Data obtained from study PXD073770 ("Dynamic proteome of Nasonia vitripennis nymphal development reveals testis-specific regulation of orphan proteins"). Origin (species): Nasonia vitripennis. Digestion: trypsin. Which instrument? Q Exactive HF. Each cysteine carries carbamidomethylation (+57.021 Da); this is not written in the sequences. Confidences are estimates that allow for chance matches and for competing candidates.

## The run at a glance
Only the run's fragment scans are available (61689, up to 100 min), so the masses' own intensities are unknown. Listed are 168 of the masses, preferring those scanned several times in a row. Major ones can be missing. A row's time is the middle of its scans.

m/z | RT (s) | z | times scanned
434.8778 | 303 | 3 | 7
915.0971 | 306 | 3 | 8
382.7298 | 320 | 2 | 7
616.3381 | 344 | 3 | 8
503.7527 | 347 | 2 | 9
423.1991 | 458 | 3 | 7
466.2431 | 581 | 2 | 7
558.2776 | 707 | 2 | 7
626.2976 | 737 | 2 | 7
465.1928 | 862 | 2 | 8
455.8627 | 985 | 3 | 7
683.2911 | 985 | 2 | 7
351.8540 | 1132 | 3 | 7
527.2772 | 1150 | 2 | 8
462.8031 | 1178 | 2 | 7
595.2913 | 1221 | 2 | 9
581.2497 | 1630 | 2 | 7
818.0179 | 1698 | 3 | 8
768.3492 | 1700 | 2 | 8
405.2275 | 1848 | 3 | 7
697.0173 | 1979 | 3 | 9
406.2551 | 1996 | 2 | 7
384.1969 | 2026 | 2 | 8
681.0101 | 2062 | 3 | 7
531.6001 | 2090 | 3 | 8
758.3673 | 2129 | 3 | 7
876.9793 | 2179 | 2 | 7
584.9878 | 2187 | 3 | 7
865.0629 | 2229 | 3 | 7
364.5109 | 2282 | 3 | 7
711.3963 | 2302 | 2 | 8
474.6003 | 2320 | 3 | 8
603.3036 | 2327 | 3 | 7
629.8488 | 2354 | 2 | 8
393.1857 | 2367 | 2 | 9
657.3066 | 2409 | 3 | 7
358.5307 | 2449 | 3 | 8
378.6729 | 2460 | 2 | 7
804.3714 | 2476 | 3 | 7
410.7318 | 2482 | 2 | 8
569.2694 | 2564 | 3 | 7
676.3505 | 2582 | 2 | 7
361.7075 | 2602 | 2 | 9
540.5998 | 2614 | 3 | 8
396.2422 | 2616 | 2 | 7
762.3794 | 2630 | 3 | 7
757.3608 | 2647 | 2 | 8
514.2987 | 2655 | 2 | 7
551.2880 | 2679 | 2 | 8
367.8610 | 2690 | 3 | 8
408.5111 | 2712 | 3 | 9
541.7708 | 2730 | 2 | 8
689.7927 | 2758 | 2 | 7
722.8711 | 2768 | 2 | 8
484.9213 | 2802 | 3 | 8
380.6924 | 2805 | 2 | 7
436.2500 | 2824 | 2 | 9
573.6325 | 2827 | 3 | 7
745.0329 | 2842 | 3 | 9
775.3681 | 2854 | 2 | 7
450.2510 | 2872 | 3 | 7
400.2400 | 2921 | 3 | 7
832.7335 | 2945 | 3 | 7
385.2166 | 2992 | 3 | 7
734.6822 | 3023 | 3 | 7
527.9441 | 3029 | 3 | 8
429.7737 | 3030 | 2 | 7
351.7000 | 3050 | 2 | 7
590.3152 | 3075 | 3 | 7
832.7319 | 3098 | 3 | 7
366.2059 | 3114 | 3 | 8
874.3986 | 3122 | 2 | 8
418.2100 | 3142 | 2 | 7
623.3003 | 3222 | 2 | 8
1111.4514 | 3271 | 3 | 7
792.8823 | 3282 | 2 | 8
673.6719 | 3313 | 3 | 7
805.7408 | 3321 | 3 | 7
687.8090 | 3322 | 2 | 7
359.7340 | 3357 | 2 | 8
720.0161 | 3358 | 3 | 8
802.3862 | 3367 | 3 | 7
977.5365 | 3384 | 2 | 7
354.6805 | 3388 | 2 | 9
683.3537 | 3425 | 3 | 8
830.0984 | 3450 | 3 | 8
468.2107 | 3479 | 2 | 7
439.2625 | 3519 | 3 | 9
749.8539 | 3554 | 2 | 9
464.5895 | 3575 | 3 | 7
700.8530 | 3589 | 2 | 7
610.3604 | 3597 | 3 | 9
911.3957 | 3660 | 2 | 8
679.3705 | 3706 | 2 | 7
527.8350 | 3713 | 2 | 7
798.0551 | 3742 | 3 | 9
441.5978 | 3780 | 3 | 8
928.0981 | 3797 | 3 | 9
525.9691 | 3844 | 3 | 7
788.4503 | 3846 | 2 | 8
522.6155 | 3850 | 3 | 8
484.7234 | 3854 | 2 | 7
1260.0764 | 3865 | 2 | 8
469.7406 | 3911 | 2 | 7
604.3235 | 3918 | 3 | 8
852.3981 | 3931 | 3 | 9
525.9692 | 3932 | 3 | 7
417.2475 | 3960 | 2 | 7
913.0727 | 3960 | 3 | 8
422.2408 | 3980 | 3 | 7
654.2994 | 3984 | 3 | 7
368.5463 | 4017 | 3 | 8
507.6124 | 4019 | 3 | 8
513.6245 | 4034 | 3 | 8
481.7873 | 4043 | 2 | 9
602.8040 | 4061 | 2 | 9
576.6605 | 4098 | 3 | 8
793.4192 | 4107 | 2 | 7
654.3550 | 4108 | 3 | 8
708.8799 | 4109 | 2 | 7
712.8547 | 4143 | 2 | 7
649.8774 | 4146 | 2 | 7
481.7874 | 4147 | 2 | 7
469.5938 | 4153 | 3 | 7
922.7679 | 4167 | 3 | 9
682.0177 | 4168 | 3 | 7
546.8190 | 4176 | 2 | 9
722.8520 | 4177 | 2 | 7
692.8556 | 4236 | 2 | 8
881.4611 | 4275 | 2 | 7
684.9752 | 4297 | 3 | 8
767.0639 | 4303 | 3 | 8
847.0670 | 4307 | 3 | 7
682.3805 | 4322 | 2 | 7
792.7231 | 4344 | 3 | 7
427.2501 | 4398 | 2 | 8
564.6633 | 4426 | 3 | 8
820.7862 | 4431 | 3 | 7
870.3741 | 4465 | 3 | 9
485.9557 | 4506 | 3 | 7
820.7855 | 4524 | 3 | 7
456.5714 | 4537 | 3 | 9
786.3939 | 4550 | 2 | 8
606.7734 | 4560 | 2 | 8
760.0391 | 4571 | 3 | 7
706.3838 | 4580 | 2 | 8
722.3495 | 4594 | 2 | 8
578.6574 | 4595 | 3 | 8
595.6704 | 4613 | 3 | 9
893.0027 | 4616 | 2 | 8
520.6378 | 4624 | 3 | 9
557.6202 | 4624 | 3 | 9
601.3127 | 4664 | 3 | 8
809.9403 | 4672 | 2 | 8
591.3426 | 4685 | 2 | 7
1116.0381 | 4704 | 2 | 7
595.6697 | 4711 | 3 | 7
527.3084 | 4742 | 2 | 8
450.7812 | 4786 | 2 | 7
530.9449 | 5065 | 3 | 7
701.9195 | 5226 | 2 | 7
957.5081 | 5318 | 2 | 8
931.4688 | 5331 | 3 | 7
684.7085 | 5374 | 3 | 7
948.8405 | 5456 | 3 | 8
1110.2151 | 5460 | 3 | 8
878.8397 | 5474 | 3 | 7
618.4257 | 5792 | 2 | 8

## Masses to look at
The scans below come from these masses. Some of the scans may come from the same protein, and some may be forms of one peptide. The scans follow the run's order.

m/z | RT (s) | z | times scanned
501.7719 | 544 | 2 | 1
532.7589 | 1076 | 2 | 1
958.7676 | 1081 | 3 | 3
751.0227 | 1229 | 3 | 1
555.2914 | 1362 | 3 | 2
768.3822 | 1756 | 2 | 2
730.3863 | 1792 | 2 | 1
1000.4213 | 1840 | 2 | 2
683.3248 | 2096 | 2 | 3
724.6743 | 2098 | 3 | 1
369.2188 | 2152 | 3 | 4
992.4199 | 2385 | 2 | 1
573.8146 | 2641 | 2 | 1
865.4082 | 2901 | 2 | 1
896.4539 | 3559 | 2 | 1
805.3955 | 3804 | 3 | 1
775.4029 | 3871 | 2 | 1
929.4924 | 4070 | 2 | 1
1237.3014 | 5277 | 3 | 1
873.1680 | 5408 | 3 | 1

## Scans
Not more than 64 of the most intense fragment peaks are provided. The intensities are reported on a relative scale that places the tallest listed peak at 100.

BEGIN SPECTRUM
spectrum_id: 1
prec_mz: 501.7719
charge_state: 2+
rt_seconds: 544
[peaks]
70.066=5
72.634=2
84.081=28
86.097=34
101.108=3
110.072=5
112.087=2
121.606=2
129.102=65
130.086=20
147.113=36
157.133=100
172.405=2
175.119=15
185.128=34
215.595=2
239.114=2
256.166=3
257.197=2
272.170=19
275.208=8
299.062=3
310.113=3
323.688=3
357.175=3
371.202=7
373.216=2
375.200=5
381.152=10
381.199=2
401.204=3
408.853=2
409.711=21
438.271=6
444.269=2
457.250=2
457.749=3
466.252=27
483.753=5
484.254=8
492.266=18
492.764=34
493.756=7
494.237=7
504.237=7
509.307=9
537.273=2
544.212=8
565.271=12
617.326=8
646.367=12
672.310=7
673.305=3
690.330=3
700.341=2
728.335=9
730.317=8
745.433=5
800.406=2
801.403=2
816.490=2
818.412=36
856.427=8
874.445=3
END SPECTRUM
Assignments: y1 at 147.11; y2 at 275.21; y3 at 438.27; y4 at 509.31; y5 at 646.37; y5(2+) at 323.69; y6(2+) at 381.20; y7 at 818.41; y7(2+) at 409.71; y8(2+) at 466.25; b2 at 185.13; b4 at 357.18; b5 at 494.24; b6 at 565.27; b7 at 728.34; b8 at 856.43; y1-H2O at 129.10; y1-NH3 at 130.09; y2-H2O at 257.20; y7-H2O at 800.41; y8-H2O(2+) at 457.25; a2 at 157.13; a6 at 537.27; a7 at 700.34; p-H2O(2+) at 492.76; int(GDH) at 310.11; int(GDHA) at 381.15; immonium K-NH3 at 84.08; immonium L/I at 86.10; immonium K at 101.11; immonium H at 110.07
Rank 1: ALGDHAYKK (confidence 0.99)
Protein: protein-serine/threonine phosphatase (A0A7M7Q2C7)

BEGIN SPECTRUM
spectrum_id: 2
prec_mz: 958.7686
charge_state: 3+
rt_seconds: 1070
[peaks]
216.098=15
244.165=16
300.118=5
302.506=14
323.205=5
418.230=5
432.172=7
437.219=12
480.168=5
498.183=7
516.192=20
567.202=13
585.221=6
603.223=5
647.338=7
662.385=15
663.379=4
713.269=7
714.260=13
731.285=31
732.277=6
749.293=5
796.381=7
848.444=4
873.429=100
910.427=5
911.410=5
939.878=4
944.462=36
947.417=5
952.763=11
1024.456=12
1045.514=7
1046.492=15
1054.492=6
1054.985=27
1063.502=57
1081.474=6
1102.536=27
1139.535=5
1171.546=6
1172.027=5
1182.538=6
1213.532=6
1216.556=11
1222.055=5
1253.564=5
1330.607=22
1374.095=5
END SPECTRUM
Assignments: y2 at 244.17; y4 at 418.23; y6 at 647.34; y8 at 873.43; y8(2+) at 437.22; y9 at 944.46; y10 at 1045.51; y11 at 1102.54; y20(2+) at 1063.50; y22(2+) at 1171.55; y23(2+) at 1222.06; b2 at 216.10; b4 at 432.17; b7 at 749.29; y20-H2O(2+) at 1054.49; y20-NH3(2+) at 1054.99; b5-NH3 at 516.19; b6-NH3 at 603.22; b7-H2O at 731.29; p-H2O(3+) at 952.76; int(PPK) at 323.21
Rank 1: QSSETSEPPKTNEENNGTAPETQSSPK (confidence 0.90)
Protein: RNA helicase (100113886, A0A7M7H5A1)

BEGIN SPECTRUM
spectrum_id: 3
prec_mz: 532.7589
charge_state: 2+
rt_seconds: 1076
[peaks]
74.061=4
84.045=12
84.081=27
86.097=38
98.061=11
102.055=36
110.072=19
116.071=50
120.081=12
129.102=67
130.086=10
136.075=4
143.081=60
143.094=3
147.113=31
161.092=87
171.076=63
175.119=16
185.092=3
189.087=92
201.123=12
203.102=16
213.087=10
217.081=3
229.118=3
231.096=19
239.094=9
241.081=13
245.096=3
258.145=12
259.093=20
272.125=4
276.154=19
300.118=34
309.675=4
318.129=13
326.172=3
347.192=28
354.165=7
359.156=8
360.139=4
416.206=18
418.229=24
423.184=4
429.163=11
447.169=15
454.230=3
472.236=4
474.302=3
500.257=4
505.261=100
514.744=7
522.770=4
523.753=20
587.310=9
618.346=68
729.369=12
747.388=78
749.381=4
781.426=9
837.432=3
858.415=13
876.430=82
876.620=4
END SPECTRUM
Assignments: y1 at 147.11; y2 at 276.15; y3 at 347.19; y4 at 418.23; y5 at 505.26; y6 at 618.35; y6(2+) at 309.68; y7 at 747.39; y8 at 876.43; b2 at 189.09; b3 at 318.13; b4 at 447.17; y1-H2O at 129.10; y1-NH3 at 130.09; y2-H2O at 258.15; y8-H2O at 858.42; b2-H2O at 171.08; b3-H2O at 300.12; b4-H2O at 429.16; a2 at 161.09; p-H2O(2+) at 523.75; int(AA) at 143.08; int(IS) at 201.12; int(TE-CO) at 203.10; int(TE-H2O) at 213.09; int(TE) at 231.10; int(EE-H2O) at 241.08; int(EE) at 259.09; int(AAE) at 272.13; int(SAAE) at 359.16; int(TEE) at 360.14; immonium T at 74.06; immonium E-H2O at 84.05; immonium K-NH3 at 84.08; immonium L/I at 86.10; immonium E at 102.06
Rank 1: STEEISAAEK (confidence 0.99)
Protein: RNA helicase (100113886, A0A7M7H5A1)

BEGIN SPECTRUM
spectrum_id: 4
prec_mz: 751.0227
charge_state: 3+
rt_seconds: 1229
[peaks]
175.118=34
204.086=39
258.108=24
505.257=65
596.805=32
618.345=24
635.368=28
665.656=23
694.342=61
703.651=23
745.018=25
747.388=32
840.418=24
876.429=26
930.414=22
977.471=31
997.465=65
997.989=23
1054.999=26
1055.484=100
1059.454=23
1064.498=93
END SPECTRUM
Relative to scan 3, this peptide measures about 1186.54 Da heavier. Shared peaks include scan 3's y5, y6, y7 and y8.
Assignments: y5 at 505.26; y6 at 618.35; y7 at 747.39; y8 at 876.43; y9 at 977.47; y10 at 1064.50; y11(2+) at 596.81; y15(2+) at 840.42; y19(2+) at 1055.00; b3 at 258.11; b9 at 930.41; b10 at 1059.45; p-H2O(3+) at 745.02
Rank 1: AADGQEEKTEKSTEEISAAEK (confidence 0.99)
Protein: RNA helicase (100113886, A0A7M7H5A1)

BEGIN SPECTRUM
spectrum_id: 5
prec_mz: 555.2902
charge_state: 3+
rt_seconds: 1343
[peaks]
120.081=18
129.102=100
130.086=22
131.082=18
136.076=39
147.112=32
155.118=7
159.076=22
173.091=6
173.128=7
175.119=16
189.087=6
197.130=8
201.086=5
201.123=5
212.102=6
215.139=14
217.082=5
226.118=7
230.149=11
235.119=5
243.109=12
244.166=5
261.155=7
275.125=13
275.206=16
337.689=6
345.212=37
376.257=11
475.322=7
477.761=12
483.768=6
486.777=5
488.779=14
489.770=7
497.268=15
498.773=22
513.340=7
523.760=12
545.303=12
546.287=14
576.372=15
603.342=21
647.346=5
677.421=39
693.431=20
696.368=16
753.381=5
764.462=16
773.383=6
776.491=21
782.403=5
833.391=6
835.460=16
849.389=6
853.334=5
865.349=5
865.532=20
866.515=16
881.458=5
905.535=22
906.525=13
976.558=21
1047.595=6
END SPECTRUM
Assignments: y1 at 147.11; y2 at 275.21; y3 at 376.26; y4 at 475.32; y5 at 576.37; y6 at 677.42; y7 at 776.49; y8 at 905.54; y9 at 976.56; y9(2+) at 488.78; y10 at 1047.60; y12(2+) at 603.34; y14(2+) at 696.37; y15(2+) at 753.38; b2 at 159.08; y1-H2O at 129.10; y1-NH3 at 130.09; y16-NH3(2+) at 773.38; a2 at 131.08
Rank 1: TGNGEGTAAEVTTVTKK (confidence 0.99)
Protein: protein-serine/threonine phosphatase (A0A7M7Q2C7)

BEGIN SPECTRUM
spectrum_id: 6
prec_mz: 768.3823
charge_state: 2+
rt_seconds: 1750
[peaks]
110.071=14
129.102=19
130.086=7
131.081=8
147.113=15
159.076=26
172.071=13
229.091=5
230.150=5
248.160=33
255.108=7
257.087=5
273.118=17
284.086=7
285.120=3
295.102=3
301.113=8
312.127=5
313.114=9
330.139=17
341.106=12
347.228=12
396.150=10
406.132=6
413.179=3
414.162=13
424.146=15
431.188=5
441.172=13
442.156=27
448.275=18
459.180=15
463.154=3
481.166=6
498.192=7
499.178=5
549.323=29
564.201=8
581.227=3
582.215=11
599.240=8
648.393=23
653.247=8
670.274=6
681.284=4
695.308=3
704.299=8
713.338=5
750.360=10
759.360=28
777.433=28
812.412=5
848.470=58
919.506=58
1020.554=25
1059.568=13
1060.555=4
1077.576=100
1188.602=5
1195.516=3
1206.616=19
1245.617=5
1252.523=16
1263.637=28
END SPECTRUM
Relative to scan 5, this peptide measures about 128.10 Da lighter. The peaks in common include scan 5's b2 and y1. Moved by the same mass: scan 5's y3 to 248.16 (y2 here), y4 to 347.23 (y3 here), y5 to 448.28 (y4 here), y6 to 549.32 (y5 here), y7 to 648.39 (y6 here).
Assignments: y1 at 147.11; y2 at 248.16; y3 at 347.23; y4 at 448.28; y5 at 549.32; y6 at 648.39; y7 at 777.43; y8 at 848.47; y9 at 919.51; y10 at 1020.55; y11 at 1077.58; y12 at 1206.62; y13 at 1263.64; b2 at 159.08; b3 at 273.12; b4 at 330.14; b5 at 459.18; y1-H2O at 129.10; y1-NH3 at 130.09; y2-H2O at 230.15; y11-H2O at 1059.57; y11-NH3 at 1060.56; y12-H2O at 1188.60; y13-H2O at 1245.62; b3-H2O at 255.11; b4-H2O at 312.13; b4-NH3 at 313.11; b5-H2O at 441.17; b5-NH3 at 442.16; b6-H2O at 498.19; b6-NH3 at 499.18; b7-H2O at 599.24; b8-H2O at 670.27; a2 at 131.08; a5 at 431.19; int(GN) at 172.07; int(GNG) at 229.09; int(NGE) at 301.11
Rank 1: TGNGEGTAAEVTTVTK (confidence 0.99)
Protein: protein-serine/threonine phosphatase (A0A7M7Q2C7)

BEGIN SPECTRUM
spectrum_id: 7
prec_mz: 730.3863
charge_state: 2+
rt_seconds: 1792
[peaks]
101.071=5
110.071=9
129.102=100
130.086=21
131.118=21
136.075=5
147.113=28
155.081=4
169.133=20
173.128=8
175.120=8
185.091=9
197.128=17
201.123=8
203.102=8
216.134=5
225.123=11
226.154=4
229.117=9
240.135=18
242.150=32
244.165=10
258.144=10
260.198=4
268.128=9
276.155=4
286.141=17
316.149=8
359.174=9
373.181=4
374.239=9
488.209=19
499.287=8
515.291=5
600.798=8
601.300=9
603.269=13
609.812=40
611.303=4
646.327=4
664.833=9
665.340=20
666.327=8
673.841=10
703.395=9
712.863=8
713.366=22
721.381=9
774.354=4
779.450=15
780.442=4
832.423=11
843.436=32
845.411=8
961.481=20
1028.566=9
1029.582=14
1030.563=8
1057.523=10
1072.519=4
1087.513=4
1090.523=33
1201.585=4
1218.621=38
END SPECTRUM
Assignments: y1 at 147.11; y2 at 260.20; y3 at 374.24; y6 at 703.40; y8 at 961.48; y9 at 1090.52; y10 at 1218.62; y10(2+) at 609.81; y11(2+) at 673.84; b2 at 242.15; b4 at 499.29; y1-H2O at 129.10; y1-NH3 at 130.09; y9-H2O at 1072.52; y10-NH3 at 1201.59; y10-NH3(2+) at 601.30; y11-H2O(2+) at 664.83; b2-NH3 at 225.12; b5-NH3 at 611.30; p-H2O(2+) at 721.38; immonium Q at 101.07
Rank 1: LQKEEESLENIK (confidence 0.99)
Protein: RNA helicase (100113886, A0A7M7H5A1)

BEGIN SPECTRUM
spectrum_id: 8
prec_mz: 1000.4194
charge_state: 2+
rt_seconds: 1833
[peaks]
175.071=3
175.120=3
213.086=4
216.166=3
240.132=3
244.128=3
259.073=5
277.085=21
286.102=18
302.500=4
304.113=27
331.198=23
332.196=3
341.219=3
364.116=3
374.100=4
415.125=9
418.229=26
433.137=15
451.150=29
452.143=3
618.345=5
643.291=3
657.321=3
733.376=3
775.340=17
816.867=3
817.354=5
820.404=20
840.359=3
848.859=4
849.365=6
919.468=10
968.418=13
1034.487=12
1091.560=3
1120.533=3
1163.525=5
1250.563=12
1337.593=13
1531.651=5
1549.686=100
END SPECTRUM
Assignments: y3 at 331.20; y4 at 418.23; y6 at 618.35; y7 at 733.38; y8 at 820.40; y9 at 919.47; y10 at 1034.49; y11 at 1163.53; y12 at 1250.56; y13 at 1337.59; y15 at 1549.69; y15(2+) at 775.34; y16(2+) at 848.86; b2 at 175.07; b3 at 304.11; b4 at 451.15; y15-H2O at 1531.65; y16-CH4SO(2+) at 816.87; y16-NH3(2+) at 840.36; b3-H2O at 286.10; b4-H2O at 433.14; p-CH4SO(2+) at 968.42; int(PD) at 213.09; int(EM(ox)-H2O) at 259.07; int(EM(ox)) at 277.09; int(SEM(ox)) at 364.12; y16(2+) isotope at 849.37
Rank 1: SSEM(ox)PDSSEDVSDTVSPSK (confidence 0.99)
Protein: protein-serine/threonine phosphatase (A0A7M7Q2C7)

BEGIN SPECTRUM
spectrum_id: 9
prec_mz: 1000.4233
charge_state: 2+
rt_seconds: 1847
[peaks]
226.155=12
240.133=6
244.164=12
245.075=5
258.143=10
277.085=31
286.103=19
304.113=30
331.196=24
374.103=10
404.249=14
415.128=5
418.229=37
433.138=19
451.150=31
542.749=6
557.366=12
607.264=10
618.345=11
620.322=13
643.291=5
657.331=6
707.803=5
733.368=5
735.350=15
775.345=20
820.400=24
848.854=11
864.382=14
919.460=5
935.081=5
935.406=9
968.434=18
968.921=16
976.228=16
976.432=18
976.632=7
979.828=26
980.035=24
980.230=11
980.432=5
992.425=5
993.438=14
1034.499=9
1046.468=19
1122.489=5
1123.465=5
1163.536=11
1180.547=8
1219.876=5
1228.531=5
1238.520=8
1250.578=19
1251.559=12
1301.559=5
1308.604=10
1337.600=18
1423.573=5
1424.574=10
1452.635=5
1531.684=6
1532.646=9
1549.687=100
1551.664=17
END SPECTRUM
Same precursor as scan 8 and at about the same time. The peaks in common include scan 8's y9, y10, y11, y12, y13, y15, y15(2+) and y16(2+).
Assignments: y3 at 331.20; y4 at 418.23; y6 at 618.35; y7 at 733.37; y8 at 820.40; y9 at 919.46; y10 at 1034.50; y11 at 1163.54; y12 at 1250.58; y13 at 1337.60; y14 at 1452.64; y15 at 1549.69; y15(2+) at 775.35; y16(2+) at 848.85; b3 at 304.11; b4 at 451.15; y15-H2O at 1531.68; y15-NH3 at 1532.65; b3-H2O at 286.10; b4-H2O at 433.14; int(ED) at 245.08; int(EM(ox)) at 277.09
Rank 1: SSEM(ox)PDSSEDVSDTVSPSK (confidence 0.90)
Protein: protein-serine/threonine phosphatase (A0A7M7Q2C7)

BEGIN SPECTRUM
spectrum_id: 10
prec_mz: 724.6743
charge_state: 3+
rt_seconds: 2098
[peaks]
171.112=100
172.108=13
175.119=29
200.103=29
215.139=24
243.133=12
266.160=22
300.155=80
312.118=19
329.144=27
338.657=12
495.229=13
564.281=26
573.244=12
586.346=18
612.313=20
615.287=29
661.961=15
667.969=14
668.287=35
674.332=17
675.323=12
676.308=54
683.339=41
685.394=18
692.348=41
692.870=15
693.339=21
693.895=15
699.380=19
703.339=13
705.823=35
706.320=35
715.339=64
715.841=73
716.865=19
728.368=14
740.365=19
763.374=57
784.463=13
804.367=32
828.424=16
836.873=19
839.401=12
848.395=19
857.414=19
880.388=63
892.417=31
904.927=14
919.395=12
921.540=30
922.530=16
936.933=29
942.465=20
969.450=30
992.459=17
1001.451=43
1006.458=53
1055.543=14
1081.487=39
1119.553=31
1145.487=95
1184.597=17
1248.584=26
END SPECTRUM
Assignments: y1 at 175.12; y5 at 676.31; y5(2+) at 338.66; y6 at 804.37; y7 at 919.40; y9 at 1145.49; y9(2+) at 573.24; y11(2+) at 705.82; y13(2+) at 836.87; y14(2+) at 880.39; y15(2+) at 936.93; y16(2+) at 1001.45; y16(3+) at 667.97; b2 at 171.11; b3 at 300.16; y5-CH4SO at 612.31; y6-CH4SO at 740.37; y9-CH4SO at 1081.49; y15-CH4SO(2+) at 904.93; y16-CH4SO(2+) at 969.45; p-CH4SO(3+) at 703.34; y11(2+) isotope at 706.32
Rank 1: AVELSFDHKPEDQPEM(ox)QR (confidence 0.99)
Protein: protein-serine/threonine phosphatase (A0A7M7Q2C7)
Further peaks fit a co-eluting peptide: QAELNEAQEM(ox)IR (2+), giving b2 at 200.10; b3 at 329.14; y4 at 564.28; y6 at 763.37; y7 at 892.42; y8 at 1006.46; y10 at 1248.58

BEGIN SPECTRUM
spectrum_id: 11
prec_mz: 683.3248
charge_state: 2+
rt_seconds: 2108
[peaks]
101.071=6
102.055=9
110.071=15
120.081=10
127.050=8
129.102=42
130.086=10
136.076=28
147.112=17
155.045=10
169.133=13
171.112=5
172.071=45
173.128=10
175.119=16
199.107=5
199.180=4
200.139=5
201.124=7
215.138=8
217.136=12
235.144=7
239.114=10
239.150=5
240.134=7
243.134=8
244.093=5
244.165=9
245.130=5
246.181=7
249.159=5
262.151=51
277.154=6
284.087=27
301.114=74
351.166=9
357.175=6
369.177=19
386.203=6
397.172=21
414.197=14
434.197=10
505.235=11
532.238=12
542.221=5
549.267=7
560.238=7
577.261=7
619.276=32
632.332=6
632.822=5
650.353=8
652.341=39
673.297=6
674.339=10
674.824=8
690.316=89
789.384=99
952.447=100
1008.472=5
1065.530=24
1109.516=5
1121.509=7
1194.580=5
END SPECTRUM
Assignments: y1 at 175.12; y2 at 262.15; y4 at 434.20; y5 at 505.24; y6 at 619.28; y7 at 690.32; y8 at 789.38; y9 at 952.45; y10 at 1065.53; y11 at 1194.58; b2 at 172.07; b3 at 301.11; b4 at 414.20; b5 at 577.26; b2-NH3 at 155.05; b3-NH3 at 284.09; b4-NH3 at 397.17; b5-NH3 at 560.24; a4 at 386.20; a5 at 549.27; int(VA) at 171.11; int(EL-CO) at 215.14; int(EL) at 243.13; int(NE) at 244.09; int(LY-CO) at 249.16; int(LY) at 277.15; int(NEL) at 357.18; immonium E at 102.06; immonium Y at 136.08
Rank 1: GNELYVANAGDSR (confidence 0.99)
Protein: protein-serine/threonine phosphatase (A0A7M7Q2C7)

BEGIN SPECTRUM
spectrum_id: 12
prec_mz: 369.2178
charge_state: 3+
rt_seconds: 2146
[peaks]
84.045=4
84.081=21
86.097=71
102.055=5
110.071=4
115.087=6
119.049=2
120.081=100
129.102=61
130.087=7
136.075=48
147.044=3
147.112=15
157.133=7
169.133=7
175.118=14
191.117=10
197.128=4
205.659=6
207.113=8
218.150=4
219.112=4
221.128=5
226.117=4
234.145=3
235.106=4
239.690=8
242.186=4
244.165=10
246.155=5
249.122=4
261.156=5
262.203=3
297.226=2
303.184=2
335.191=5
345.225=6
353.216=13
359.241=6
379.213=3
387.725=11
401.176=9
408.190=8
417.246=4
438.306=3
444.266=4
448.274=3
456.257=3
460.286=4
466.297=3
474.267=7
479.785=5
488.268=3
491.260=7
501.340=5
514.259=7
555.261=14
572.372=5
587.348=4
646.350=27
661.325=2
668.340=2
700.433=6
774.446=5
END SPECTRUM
Assignments: y1 at 175.12; y2 at 246.16; y3 at 359.24; y7 at 774.45; y7(2+) at 387.73; y8(2+) at 444.27; y9(2+) at 479.79; b2 at 219.11; b4 at 460.29; b6 at 646.35; y7-NH3(2+) at 379.21; a2 at 191.12; immonium E-H2O at 84.05; immonium K-NH3 at 84.08; immonium L/I at 86.10; immonium E at 102.06; immonium F at 120.08
Rank 1: FALKGETLAR (confidence 0.99)
Protein: RNA helicase (100113886, A0A7M7H5A1)
Further peaks fit a co-eluting peptide: IKPVLFM(ox)NK (3+), giving y1 at 147.11; b2 at 242.19; y2 at 261.16; y3 at 408.19; b4 at 438.31; y4 at 555.26; y5 at 668.34

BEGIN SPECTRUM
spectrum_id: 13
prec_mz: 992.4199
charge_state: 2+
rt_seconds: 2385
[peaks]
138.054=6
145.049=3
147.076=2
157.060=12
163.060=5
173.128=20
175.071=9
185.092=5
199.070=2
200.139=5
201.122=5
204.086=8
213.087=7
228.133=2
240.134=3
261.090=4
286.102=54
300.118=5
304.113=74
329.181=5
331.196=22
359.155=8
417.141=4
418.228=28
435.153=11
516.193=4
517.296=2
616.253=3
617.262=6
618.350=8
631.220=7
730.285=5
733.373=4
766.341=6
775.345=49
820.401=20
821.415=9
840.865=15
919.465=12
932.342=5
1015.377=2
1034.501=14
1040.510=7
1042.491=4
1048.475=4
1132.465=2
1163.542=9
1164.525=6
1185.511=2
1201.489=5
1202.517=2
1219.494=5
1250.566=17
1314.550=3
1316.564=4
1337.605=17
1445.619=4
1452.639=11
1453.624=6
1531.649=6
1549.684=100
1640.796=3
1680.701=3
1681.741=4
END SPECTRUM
Compared with scan 8, this peptide measures about 16.00 Da lighter. Recurring here: that scan's y8, y9, y10, y11, y12, y13, y15 and y15(2+). Moved by the same mass, divided by the ion's charge: scan 8's b4 to 435.15, y16(2+) to 840.87.
Assignments: y3 at 331.20; y4 at 418.23; y5 at 517.30; y6 at 618.35; y7 at 733.37; y8 at 820.40; y9 at 919.47; y10 at 1034.50; y11 at 1163.54; y12 at 1250.57; y13 at 1337.61; y14 at 1452.64; y15 at 1549.68; y15(2+) at 775.35; y16(2+) at 840.87; b2 at 175.07; b3 at 304.11; b4 at 435.15; y15-H2O(2+) at 766.34; b2-H2O at 157.06; b3-H2O at 286.10; b4-H2O at 417.14; a2 at 147.08; int(TV-CO) at 173.13; int(SP) at 185.09; int(TV) at 201.12; int(PD) at 213.09; int(EM) at 261.09; int(PDS) at 300.12; int(PDSSE) at 516.19; int(PDSSED) at 631.22
Rank 1: SSEMPDSSEDVSDTVSPSK (confidence 0.99)
Protein: protein-serine/threonine phosphatase (A0A7M7Q2C7)

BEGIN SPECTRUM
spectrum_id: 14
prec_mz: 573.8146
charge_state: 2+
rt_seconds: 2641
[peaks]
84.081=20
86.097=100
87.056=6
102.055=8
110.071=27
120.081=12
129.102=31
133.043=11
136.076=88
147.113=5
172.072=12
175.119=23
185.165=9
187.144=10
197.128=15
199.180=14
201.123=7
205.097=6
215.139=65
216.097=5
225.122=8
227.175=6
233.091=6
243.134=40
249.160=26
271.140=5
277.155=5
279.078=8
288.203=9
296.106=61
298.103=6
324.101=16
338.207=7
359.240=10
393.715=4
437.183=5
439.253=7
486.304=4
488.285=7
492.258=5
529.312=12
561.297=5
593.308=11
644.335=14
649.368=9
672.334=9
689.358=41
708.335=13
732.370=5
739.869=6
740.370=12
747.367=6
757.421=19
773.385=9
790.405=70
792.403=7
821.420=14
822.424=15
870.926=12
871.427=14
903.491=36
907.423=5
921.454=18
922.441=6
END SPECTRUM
Assignments: y1 at 175.12; y2 at 288.20; y3 at 359.24; y4 at 488.29; y6 at 689.36; y7 at 790.41; y8 at 903.49; b2 at 243.13; y6-NH3 at 672.33; y7-NH3 at 773.39; b2-H2O at 225.12; b3-H2O at 338.21; b4-H2O at 439.25; a1 at 102.06; a2 at 215.14; int(LL-CO) at 199.18; int(TN) at 216.10; int(LL) at 227.18; immonium L/I at 86.10; immonium N at 87.06
Rank 1: ELLTNSEALR at M+1 (confidence 0.99)
Protein: Ubiquilin-like protein (100114641, A0A7M7HEF8)

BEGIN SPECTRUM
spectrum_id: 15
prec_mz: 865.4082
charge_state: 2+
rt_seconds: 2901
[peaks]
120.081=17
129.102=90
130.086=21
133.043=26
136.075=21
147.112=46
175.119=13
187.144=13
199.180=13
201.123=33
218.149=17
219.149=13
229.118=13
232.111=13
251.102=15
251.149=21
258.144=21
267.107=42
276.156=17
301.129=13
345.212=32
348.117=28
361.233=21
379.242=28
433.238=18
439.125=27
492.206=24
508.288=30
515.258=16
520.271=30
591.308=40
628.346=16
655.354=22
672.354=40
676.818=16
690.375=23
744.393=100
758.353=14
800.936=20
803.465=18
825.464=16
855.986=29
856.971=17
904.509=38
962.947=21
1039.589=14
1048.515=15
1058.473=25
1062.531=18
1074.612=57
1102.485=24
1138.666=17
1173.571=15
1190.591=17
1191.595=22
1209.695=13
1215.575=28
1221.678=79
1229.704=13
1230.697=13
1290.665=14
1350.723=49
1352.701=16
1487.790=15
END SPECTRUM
Assignments: y1 at 147.11; y2 at 276.16; y6 at 672.35; y10 at 1102.49; y11 at 1215.58; y12(2+) at 676.82; y13(2+) at 758.35; b4 at 515.26; b5 at 628.35; b9 at 1058.47; y1-H2O at 129.10; y1-NH3 at 130.09; y2-H2O at 258.14; a2 at 187.14; immonium Y at 136.08
Rank 1: TIYHLDAEDPDAIEK (confidence 0.90)
Protein: RNA helicase (100113886, A0A7M7H5A1)

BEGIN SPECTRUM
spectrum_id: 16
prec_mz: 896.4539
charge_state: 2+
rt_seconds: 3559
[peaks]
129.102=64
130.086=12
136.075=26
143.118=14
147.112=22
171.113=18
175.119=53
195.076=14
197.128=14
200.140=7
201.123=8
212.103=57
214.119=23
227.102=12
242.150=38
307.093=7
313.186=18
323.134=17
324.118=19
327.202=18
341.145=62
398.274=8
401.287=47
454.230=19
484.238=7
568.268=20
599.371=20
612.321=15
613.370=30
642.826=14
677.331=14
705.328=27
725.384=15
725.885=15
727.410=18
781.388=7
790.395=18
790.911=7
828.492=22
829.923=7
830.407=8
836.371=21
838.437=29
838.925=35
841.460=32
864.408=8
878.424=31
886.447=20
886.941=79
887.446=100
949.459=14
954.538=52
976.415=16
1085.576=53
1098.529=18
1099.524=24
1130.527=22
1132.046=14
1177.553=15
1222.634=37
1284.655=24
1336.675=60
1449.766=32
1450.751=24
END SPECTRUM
Assignments: y1 at 175.12; y3 at 401.29; y5 at 613.37; y6 at 727.41; y7 at 841.46; y8 at 954.54; y9 at 1085.58; y10 at 1222.63; y11 at 1336.68; y12 at 1449.77; y12(2+) at 725.38; y14(2+) at 838.44; b2 at 212.10; b3 at 341.15; b4 at 454.23; b5 at 568.27; b6 at 705.33; b7 at 836.37; b8 at 949.46; b10 at 1177.55; y13-NH3(2+) at 781.39; y14-NH3(2+) at 829.92; b2-NH3 at 195.08; b3-H2O at 323.13; b3-NH3 at 324.12; a6 at 677.33; p-H2O(2+) at 886.45; p-NH3(2+) at 886.94; int(PE) at 227.10; y12(2+) isotope at 725.89; p-NH3(2+) isotope at 887.45
Rank 1: NPEINHMLNNPDLLR at M+2 (confidence 0.99)
Protein: Ubiquilin-like protein (100114641, A0A7M7HEF8)

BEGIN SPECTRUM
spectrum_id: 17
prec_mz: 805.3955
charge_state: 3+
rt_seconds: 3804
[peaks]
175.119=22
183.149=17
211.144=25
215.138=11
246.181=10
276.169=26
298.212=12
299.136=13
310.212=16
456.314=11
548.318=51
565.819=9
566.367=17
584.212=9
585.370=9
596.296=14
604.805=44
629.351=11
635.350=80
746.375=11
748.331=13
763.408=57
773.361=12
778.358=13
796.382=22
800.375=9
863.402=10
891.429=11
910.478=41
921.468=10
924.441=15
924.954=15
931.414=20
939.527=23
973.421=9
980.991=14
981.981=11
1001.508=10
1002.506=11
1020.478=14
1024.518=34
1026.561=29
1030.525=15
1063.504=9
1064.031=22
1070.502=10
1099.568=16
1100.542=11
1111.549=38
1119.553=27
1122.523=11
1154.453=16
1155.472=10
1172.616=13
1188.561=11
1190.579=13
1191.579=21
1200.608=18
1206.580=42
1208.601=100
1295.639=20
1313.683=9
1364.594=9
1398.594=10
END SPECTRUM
Assignments: y1 at 175.12; y4 at 548.32; y5 at 635.35; y6 at 763.41; y7 at 910.48; y8 at 1024.52; y9 at 1111.55; y10 at 1208.60; y10(2+) at 604.81; y11 at 1295.64; b2 at 276.17; b5 at 585.37; b10 at 1119.55; b11 at 1206.58; y6-NH3 at 746.38; y10-NH3 at 1191.58; y10-NH3(2+) at 596.30; b11-H2O at 1188.56; int(PL-CO) at 183.15; int(PL) at 211.14; int(PSN) at 299.14; int(PLV) at 310.21
Rank 1: FKPLVSESCASPSNFQSPYLR (confidence 0.99)
Protein: protein-serine/threonine phosphatase (A0A7M7Q2C7)

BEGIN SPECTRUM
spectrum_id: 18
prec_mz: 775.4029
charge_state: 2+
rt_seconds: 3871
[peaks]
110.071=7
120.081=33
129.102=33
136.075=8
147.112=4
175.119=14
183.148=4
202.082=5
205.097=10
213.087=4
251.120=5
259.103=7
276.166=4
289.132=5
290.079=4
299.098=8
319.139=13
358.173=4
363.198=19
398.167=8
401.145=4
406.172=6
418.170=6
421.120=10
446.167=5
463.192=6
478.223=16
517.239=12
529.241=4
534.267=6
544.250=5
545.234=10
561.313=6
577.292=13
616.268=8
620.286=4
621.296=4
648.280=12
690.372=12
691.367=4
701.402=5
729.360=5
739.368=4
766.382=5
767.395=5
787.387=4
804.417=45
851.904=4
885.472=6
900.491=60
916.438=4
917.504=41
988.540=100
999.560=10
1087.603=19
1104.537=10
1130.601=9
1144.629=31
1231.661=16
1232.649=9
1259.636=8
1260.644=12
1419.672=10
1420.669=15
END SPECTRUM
Assignments: y1 at 175.12; y2 at 276.17; y3 at 363.20; y4 at 478.22; y5 at 577.29; y6 at 690.37; y7 at 804.42; y8 at 917.50; y9 at 988.54; y10 at 1087.60; y11 at 1144.63; y12 at 1231.66; b2 at 205.10; b3 at 319.14; b4 at 406.17; b5 at 463.19; y7-NH3 at 787.39; b5-NH3 at 446.17; b6-H2O at 544.25; b6-NH3 at 545.23; b7-NH3 at 616.27; b8-NH3 at 729.36; int(NS) at 202.08; int(GNS) at 259.10; int(NSGV) at 358.17; immonium F at 120.08
Rank 1: FGNSGVAINLVDSTR (confidence 0.99)
Protein: RNA helicase (100113886, A0A7M7H5A1)

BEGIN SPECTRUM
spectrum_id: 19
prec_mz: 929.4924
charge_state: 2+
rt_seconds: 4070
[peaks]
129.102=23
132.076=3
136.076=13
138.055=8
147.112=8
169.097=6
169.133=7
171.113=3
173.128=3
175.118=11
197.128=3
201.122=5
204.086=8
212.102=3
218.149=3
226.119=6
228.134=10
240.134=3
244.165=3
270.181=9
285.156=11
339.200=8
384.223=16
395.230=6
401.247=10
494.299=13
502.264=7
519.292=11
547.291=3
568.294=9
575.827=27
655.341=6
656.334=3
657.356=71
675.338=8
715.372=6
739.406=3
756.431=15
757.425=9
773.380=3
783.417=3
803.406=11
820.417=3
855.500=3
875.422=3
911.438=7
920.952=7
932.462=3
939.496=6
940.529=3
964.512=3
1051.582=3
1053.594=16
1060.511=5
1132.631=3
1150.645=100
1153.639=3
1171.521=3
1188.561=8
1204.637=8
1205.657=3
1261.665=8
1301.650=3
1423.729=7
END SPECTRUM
Assignments: y1 at 175.12; y8 at 875.42; y10 at 1060.51; y11 at 1188.56; y12 at 1301.65; y13(2+) at 715.37; b2 at 201.12; y11-NH3 at 1171.52; y15-H2O(2+) at 820.42; a2 at 173.13
Rank 1: SLIDKLQNAEDIANSAR (confidence 0.90)
Protein: Uncharacterized protein (A0A7M7Q0D2)

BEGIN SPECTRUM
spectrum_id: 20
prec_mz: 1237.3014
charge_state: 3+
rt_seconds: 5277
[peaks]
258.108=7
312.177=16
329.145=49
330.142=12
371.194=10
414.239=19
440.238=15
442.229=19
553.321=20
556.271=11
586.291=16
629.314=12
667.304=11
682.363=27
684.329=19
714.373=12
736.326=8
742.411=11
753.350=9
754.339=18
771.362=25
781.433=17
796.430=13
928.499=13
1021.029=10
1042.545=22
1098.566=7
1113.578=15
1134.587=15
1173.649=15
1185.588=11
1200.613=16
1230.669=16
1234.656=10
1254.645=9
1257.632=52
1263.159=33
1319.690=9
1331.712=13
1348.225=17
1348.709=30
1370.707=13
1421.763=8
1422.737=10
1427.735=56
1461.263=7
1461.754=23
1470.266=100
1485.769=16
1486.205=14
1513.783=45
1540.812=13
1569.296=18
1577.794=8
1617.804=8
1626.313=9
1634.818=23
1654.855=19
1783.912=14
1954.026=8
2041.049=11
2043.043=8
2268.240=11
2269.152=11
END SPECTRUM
Assignments: y2 at 312.18; y3 at 440.24; y4 at 553.32; y5 at 682.36; y6 at 781.43; y7 at 928.50; y8 at 1042.55; y9 at 1113.58; y10 at 1200.61; y11 at 1257.63; y11(2+) at 629.31; y12 at 1370.71; y13 at 1427.74; y13(2+) at 714.37; y14 at 1540.81; y15 at 1654.86; y16 at 1783.91; y18 at 1954.03; y19 at 2041.05; y19(2+) at 1021.03; y22(2+) at 1134.59; y24(2+) at 1234.66; y25(2+) at 1263.16; y26(2+) at 1319.69; y27(2+) at 1348.23; y28(2+) at 1421.76; y29(2+) at 1470.27; y30(2+) at 1513.78; y31(2+) at 1577.79; y32(2+) at 1634.82; b4 at 329.15; b5 at 442.23; b6 at 556.27; b7 at 684.33; b8 at 771.36; b12 at 1185.59; y25-NH3(2+) at 1254.65; y29-H2O(2+) at 1461.26; y29-NH3(2+) at 1461.75; y31-NH3(2+) at 1569.30; y32-NH3(2+) at 1626.31; b7-NH3 at 667.30; b8-H2O at 753.35; b8-NH3 at 754.34; int(AAD) at 258.11; int(NQS) at 330.14; int(ELQ) at 371.19
Rank 1: AAADINQSPFGLGSLGGLSGLENLGLGSANFVELQHR (confidence 0.99)
Protein: Ubiquilin-like protein (100114641, A0A7M7HEF8)

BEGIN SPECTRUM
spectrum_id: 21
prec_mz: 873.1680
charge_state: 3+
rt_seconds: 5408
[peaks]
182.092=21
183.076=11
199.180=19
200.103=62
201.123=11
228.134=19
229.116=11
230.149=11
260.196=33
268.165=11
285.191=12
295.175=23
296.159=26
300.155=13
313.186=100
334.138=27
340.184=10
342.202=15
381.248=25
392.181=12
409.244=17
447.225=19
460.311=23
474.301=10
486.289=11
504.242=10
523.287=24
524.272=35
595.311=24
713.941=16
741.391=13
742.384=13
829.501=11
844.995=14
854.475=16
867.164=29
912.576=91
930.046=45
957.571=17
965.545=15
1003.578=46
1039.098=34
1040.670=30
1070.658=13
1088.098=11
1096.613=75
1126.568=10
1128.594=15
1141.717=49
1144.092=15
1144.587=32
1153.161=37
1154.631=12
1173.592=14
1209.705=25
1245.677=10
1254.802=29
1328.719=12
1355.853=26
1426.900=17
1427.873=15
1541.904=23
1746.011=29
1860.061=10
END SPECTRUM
Assignments: y2 at 260.20; y4 at 460.31; y8 at 912.58; y9 at 1040.67; y10 at 1141.72; y11 at 1254.80; y12 at 1355.85; y13 at 1426.90; y13(2+) at 713.94; y14 at 1541.90; y15(2+) at 845.00; y16 at 1746.01; y17(2+) at 930.05; y18(2+) at 1003.58; y19(2+) at 1039.10; y20(2+) at 1096.61; y21(2+) at 1153.16; y22(2+) at 1209.71; b2 at 200.10; b3 at 313.19; y20-NH3(2+) at 1088.10; b2-H2O at 182.09; b2-NH3 at 183.08; b3-H2O at 295.18; b3-NH3 at 296.16; b4-NH3 at 409.24; b5-H2O at 523.29; b5-NH3 at 524.27; b6-NH3 at 595.31; b7-H2O at 741.39; b7-NH3 at 742.38; b8-H2O at 854.48; b11-H2O at 1173.59; a3 at 285.19; p-H2O(3+) at 867.16; int(IS) at 201.12; int(ID) at 229.12; int(TK) at 230.15; int(IDA) at 300.16; int(DAF) at 334.14; int(PEI) at 340.18; int(LID) at 342.20; int(IDAF) at 447.23
Rank 1: QALIDAFLGFDATLTKPEIISILK (confidence 0.99)
Protein: protein-serine/threonine phosphatase (A0A7M7Q2C7)

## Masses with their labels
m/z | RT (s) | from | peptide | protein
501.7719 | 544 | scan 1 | ALGDHAYKK | protein-serine/threonine phosphatase (A0A7M7Q2C7)
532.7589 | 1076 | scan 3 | STEEISAAEK | RNA helicase (A0A7M7H5A1)
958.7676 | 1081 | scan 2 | QSSETSEPPKTNEENNGTAPETQSSPK | RNA helicase (A0A7M7H5A1)
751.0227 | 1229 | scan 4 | AADGQEEKTEKSTEEISAAEK | RNA helicase (A0A7M7H5A1)
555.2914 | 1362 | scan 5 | TGNGEGTAAEVTTVTKK | protein-serine/threonine phosphatase (A0A7M7Q2C7)
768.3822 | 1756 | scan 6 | TGNGEGTAAEVTTVTK | protein-serine/threonine phosphatase (A0A7M7Q2C7)
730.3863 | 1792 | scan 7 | LQKEEESLENIK | RNA helicase (A0A7M7H5A1)
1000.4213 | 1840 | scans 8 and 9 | SSEM(ox)PDSSEDVSDTVSPSK | protein-serine/threonine phosphatase (A0A7M7Q2C7)
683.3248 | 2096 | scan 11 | GNELYVANAGDSR | protein-serine/threonine phosphatase (A0A7M7Q2C7)
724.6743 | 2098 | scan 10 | AVELSFDHKPEDQPEM(ox)QR | protein-serine/threonine phosphatase (A0A7M7Q2C7)
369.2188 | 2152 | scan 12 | FALKGETLAR | RNA helicase (A0A7M7H5A1)
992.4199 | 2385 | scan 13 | SSEMPDSSEDVSDTVSPSK | protein-serine/threonine phosphatase (A0A7M7Q2C7)
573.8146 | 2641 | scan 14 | ELLTNSEALR at M+1 | Ubiquilin-like protein (A0A7M7HEF8)
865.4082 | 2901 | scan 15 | TIYHLDAEDPDAIEK | RNA helicase (A0A7M7H5A1)
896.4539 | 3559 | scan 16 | NPEINHMLNNPDLLR at M+2 | Ubiquilin-like protein (A0A7M7HEF8)
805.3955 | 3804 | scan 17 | FKPLVSESCASPSNFQSPYLR | protein-serine/threonine phosphatase (A0A7M7Q2C7)
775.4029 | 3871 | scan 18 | FGNSGVAINLVDSTR | RNA helicase (A0A7M7H5A1)
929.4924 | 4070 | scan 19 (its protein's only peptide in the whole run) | SLIDKLQNAEDIANSAR | Uncharacterized protein (A0A7M7Q0D2) (rests on one peptide)
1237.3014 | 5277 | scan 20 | AAADINQSPFGLGSLGGLSGLENLGLGSANFVELQHR | Ubiquilin-like protein (A0A7M7HEF8)
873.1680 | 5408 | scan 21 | QALIDAFLGFDATLTKPEIISILK | protein-serine/threonine phosphatase (A0A7M7Q2C7)

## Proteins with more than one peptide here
- Scans 1, 5, 6, 8, 9, 10, 11, 13, 17 and 21: 8 peptides of protein-serine/threonine phosphatase (A0A7M7Q2C7). These scans cover residues 89-112, 163-183, 271-289, 448-460, 469-486, 509-517 and 616-632 of its 667 residues.
- Scans 2, 3, 4, 7, 12, 15 and 18: 7 peptides of RNA helicase (100113886, A0A7M7H5A1). These scans cover residues 21-68, 205-214, 306-317, 442-456 and 471-485 of its 488 residues.
- Scans 14, 16 and 20: 3 peptides of Ubiquilin-like protein (100114641, A0A7M7HEF8). These scans cover residues 99-135, 139-148 and 183-197 of its 532 residues.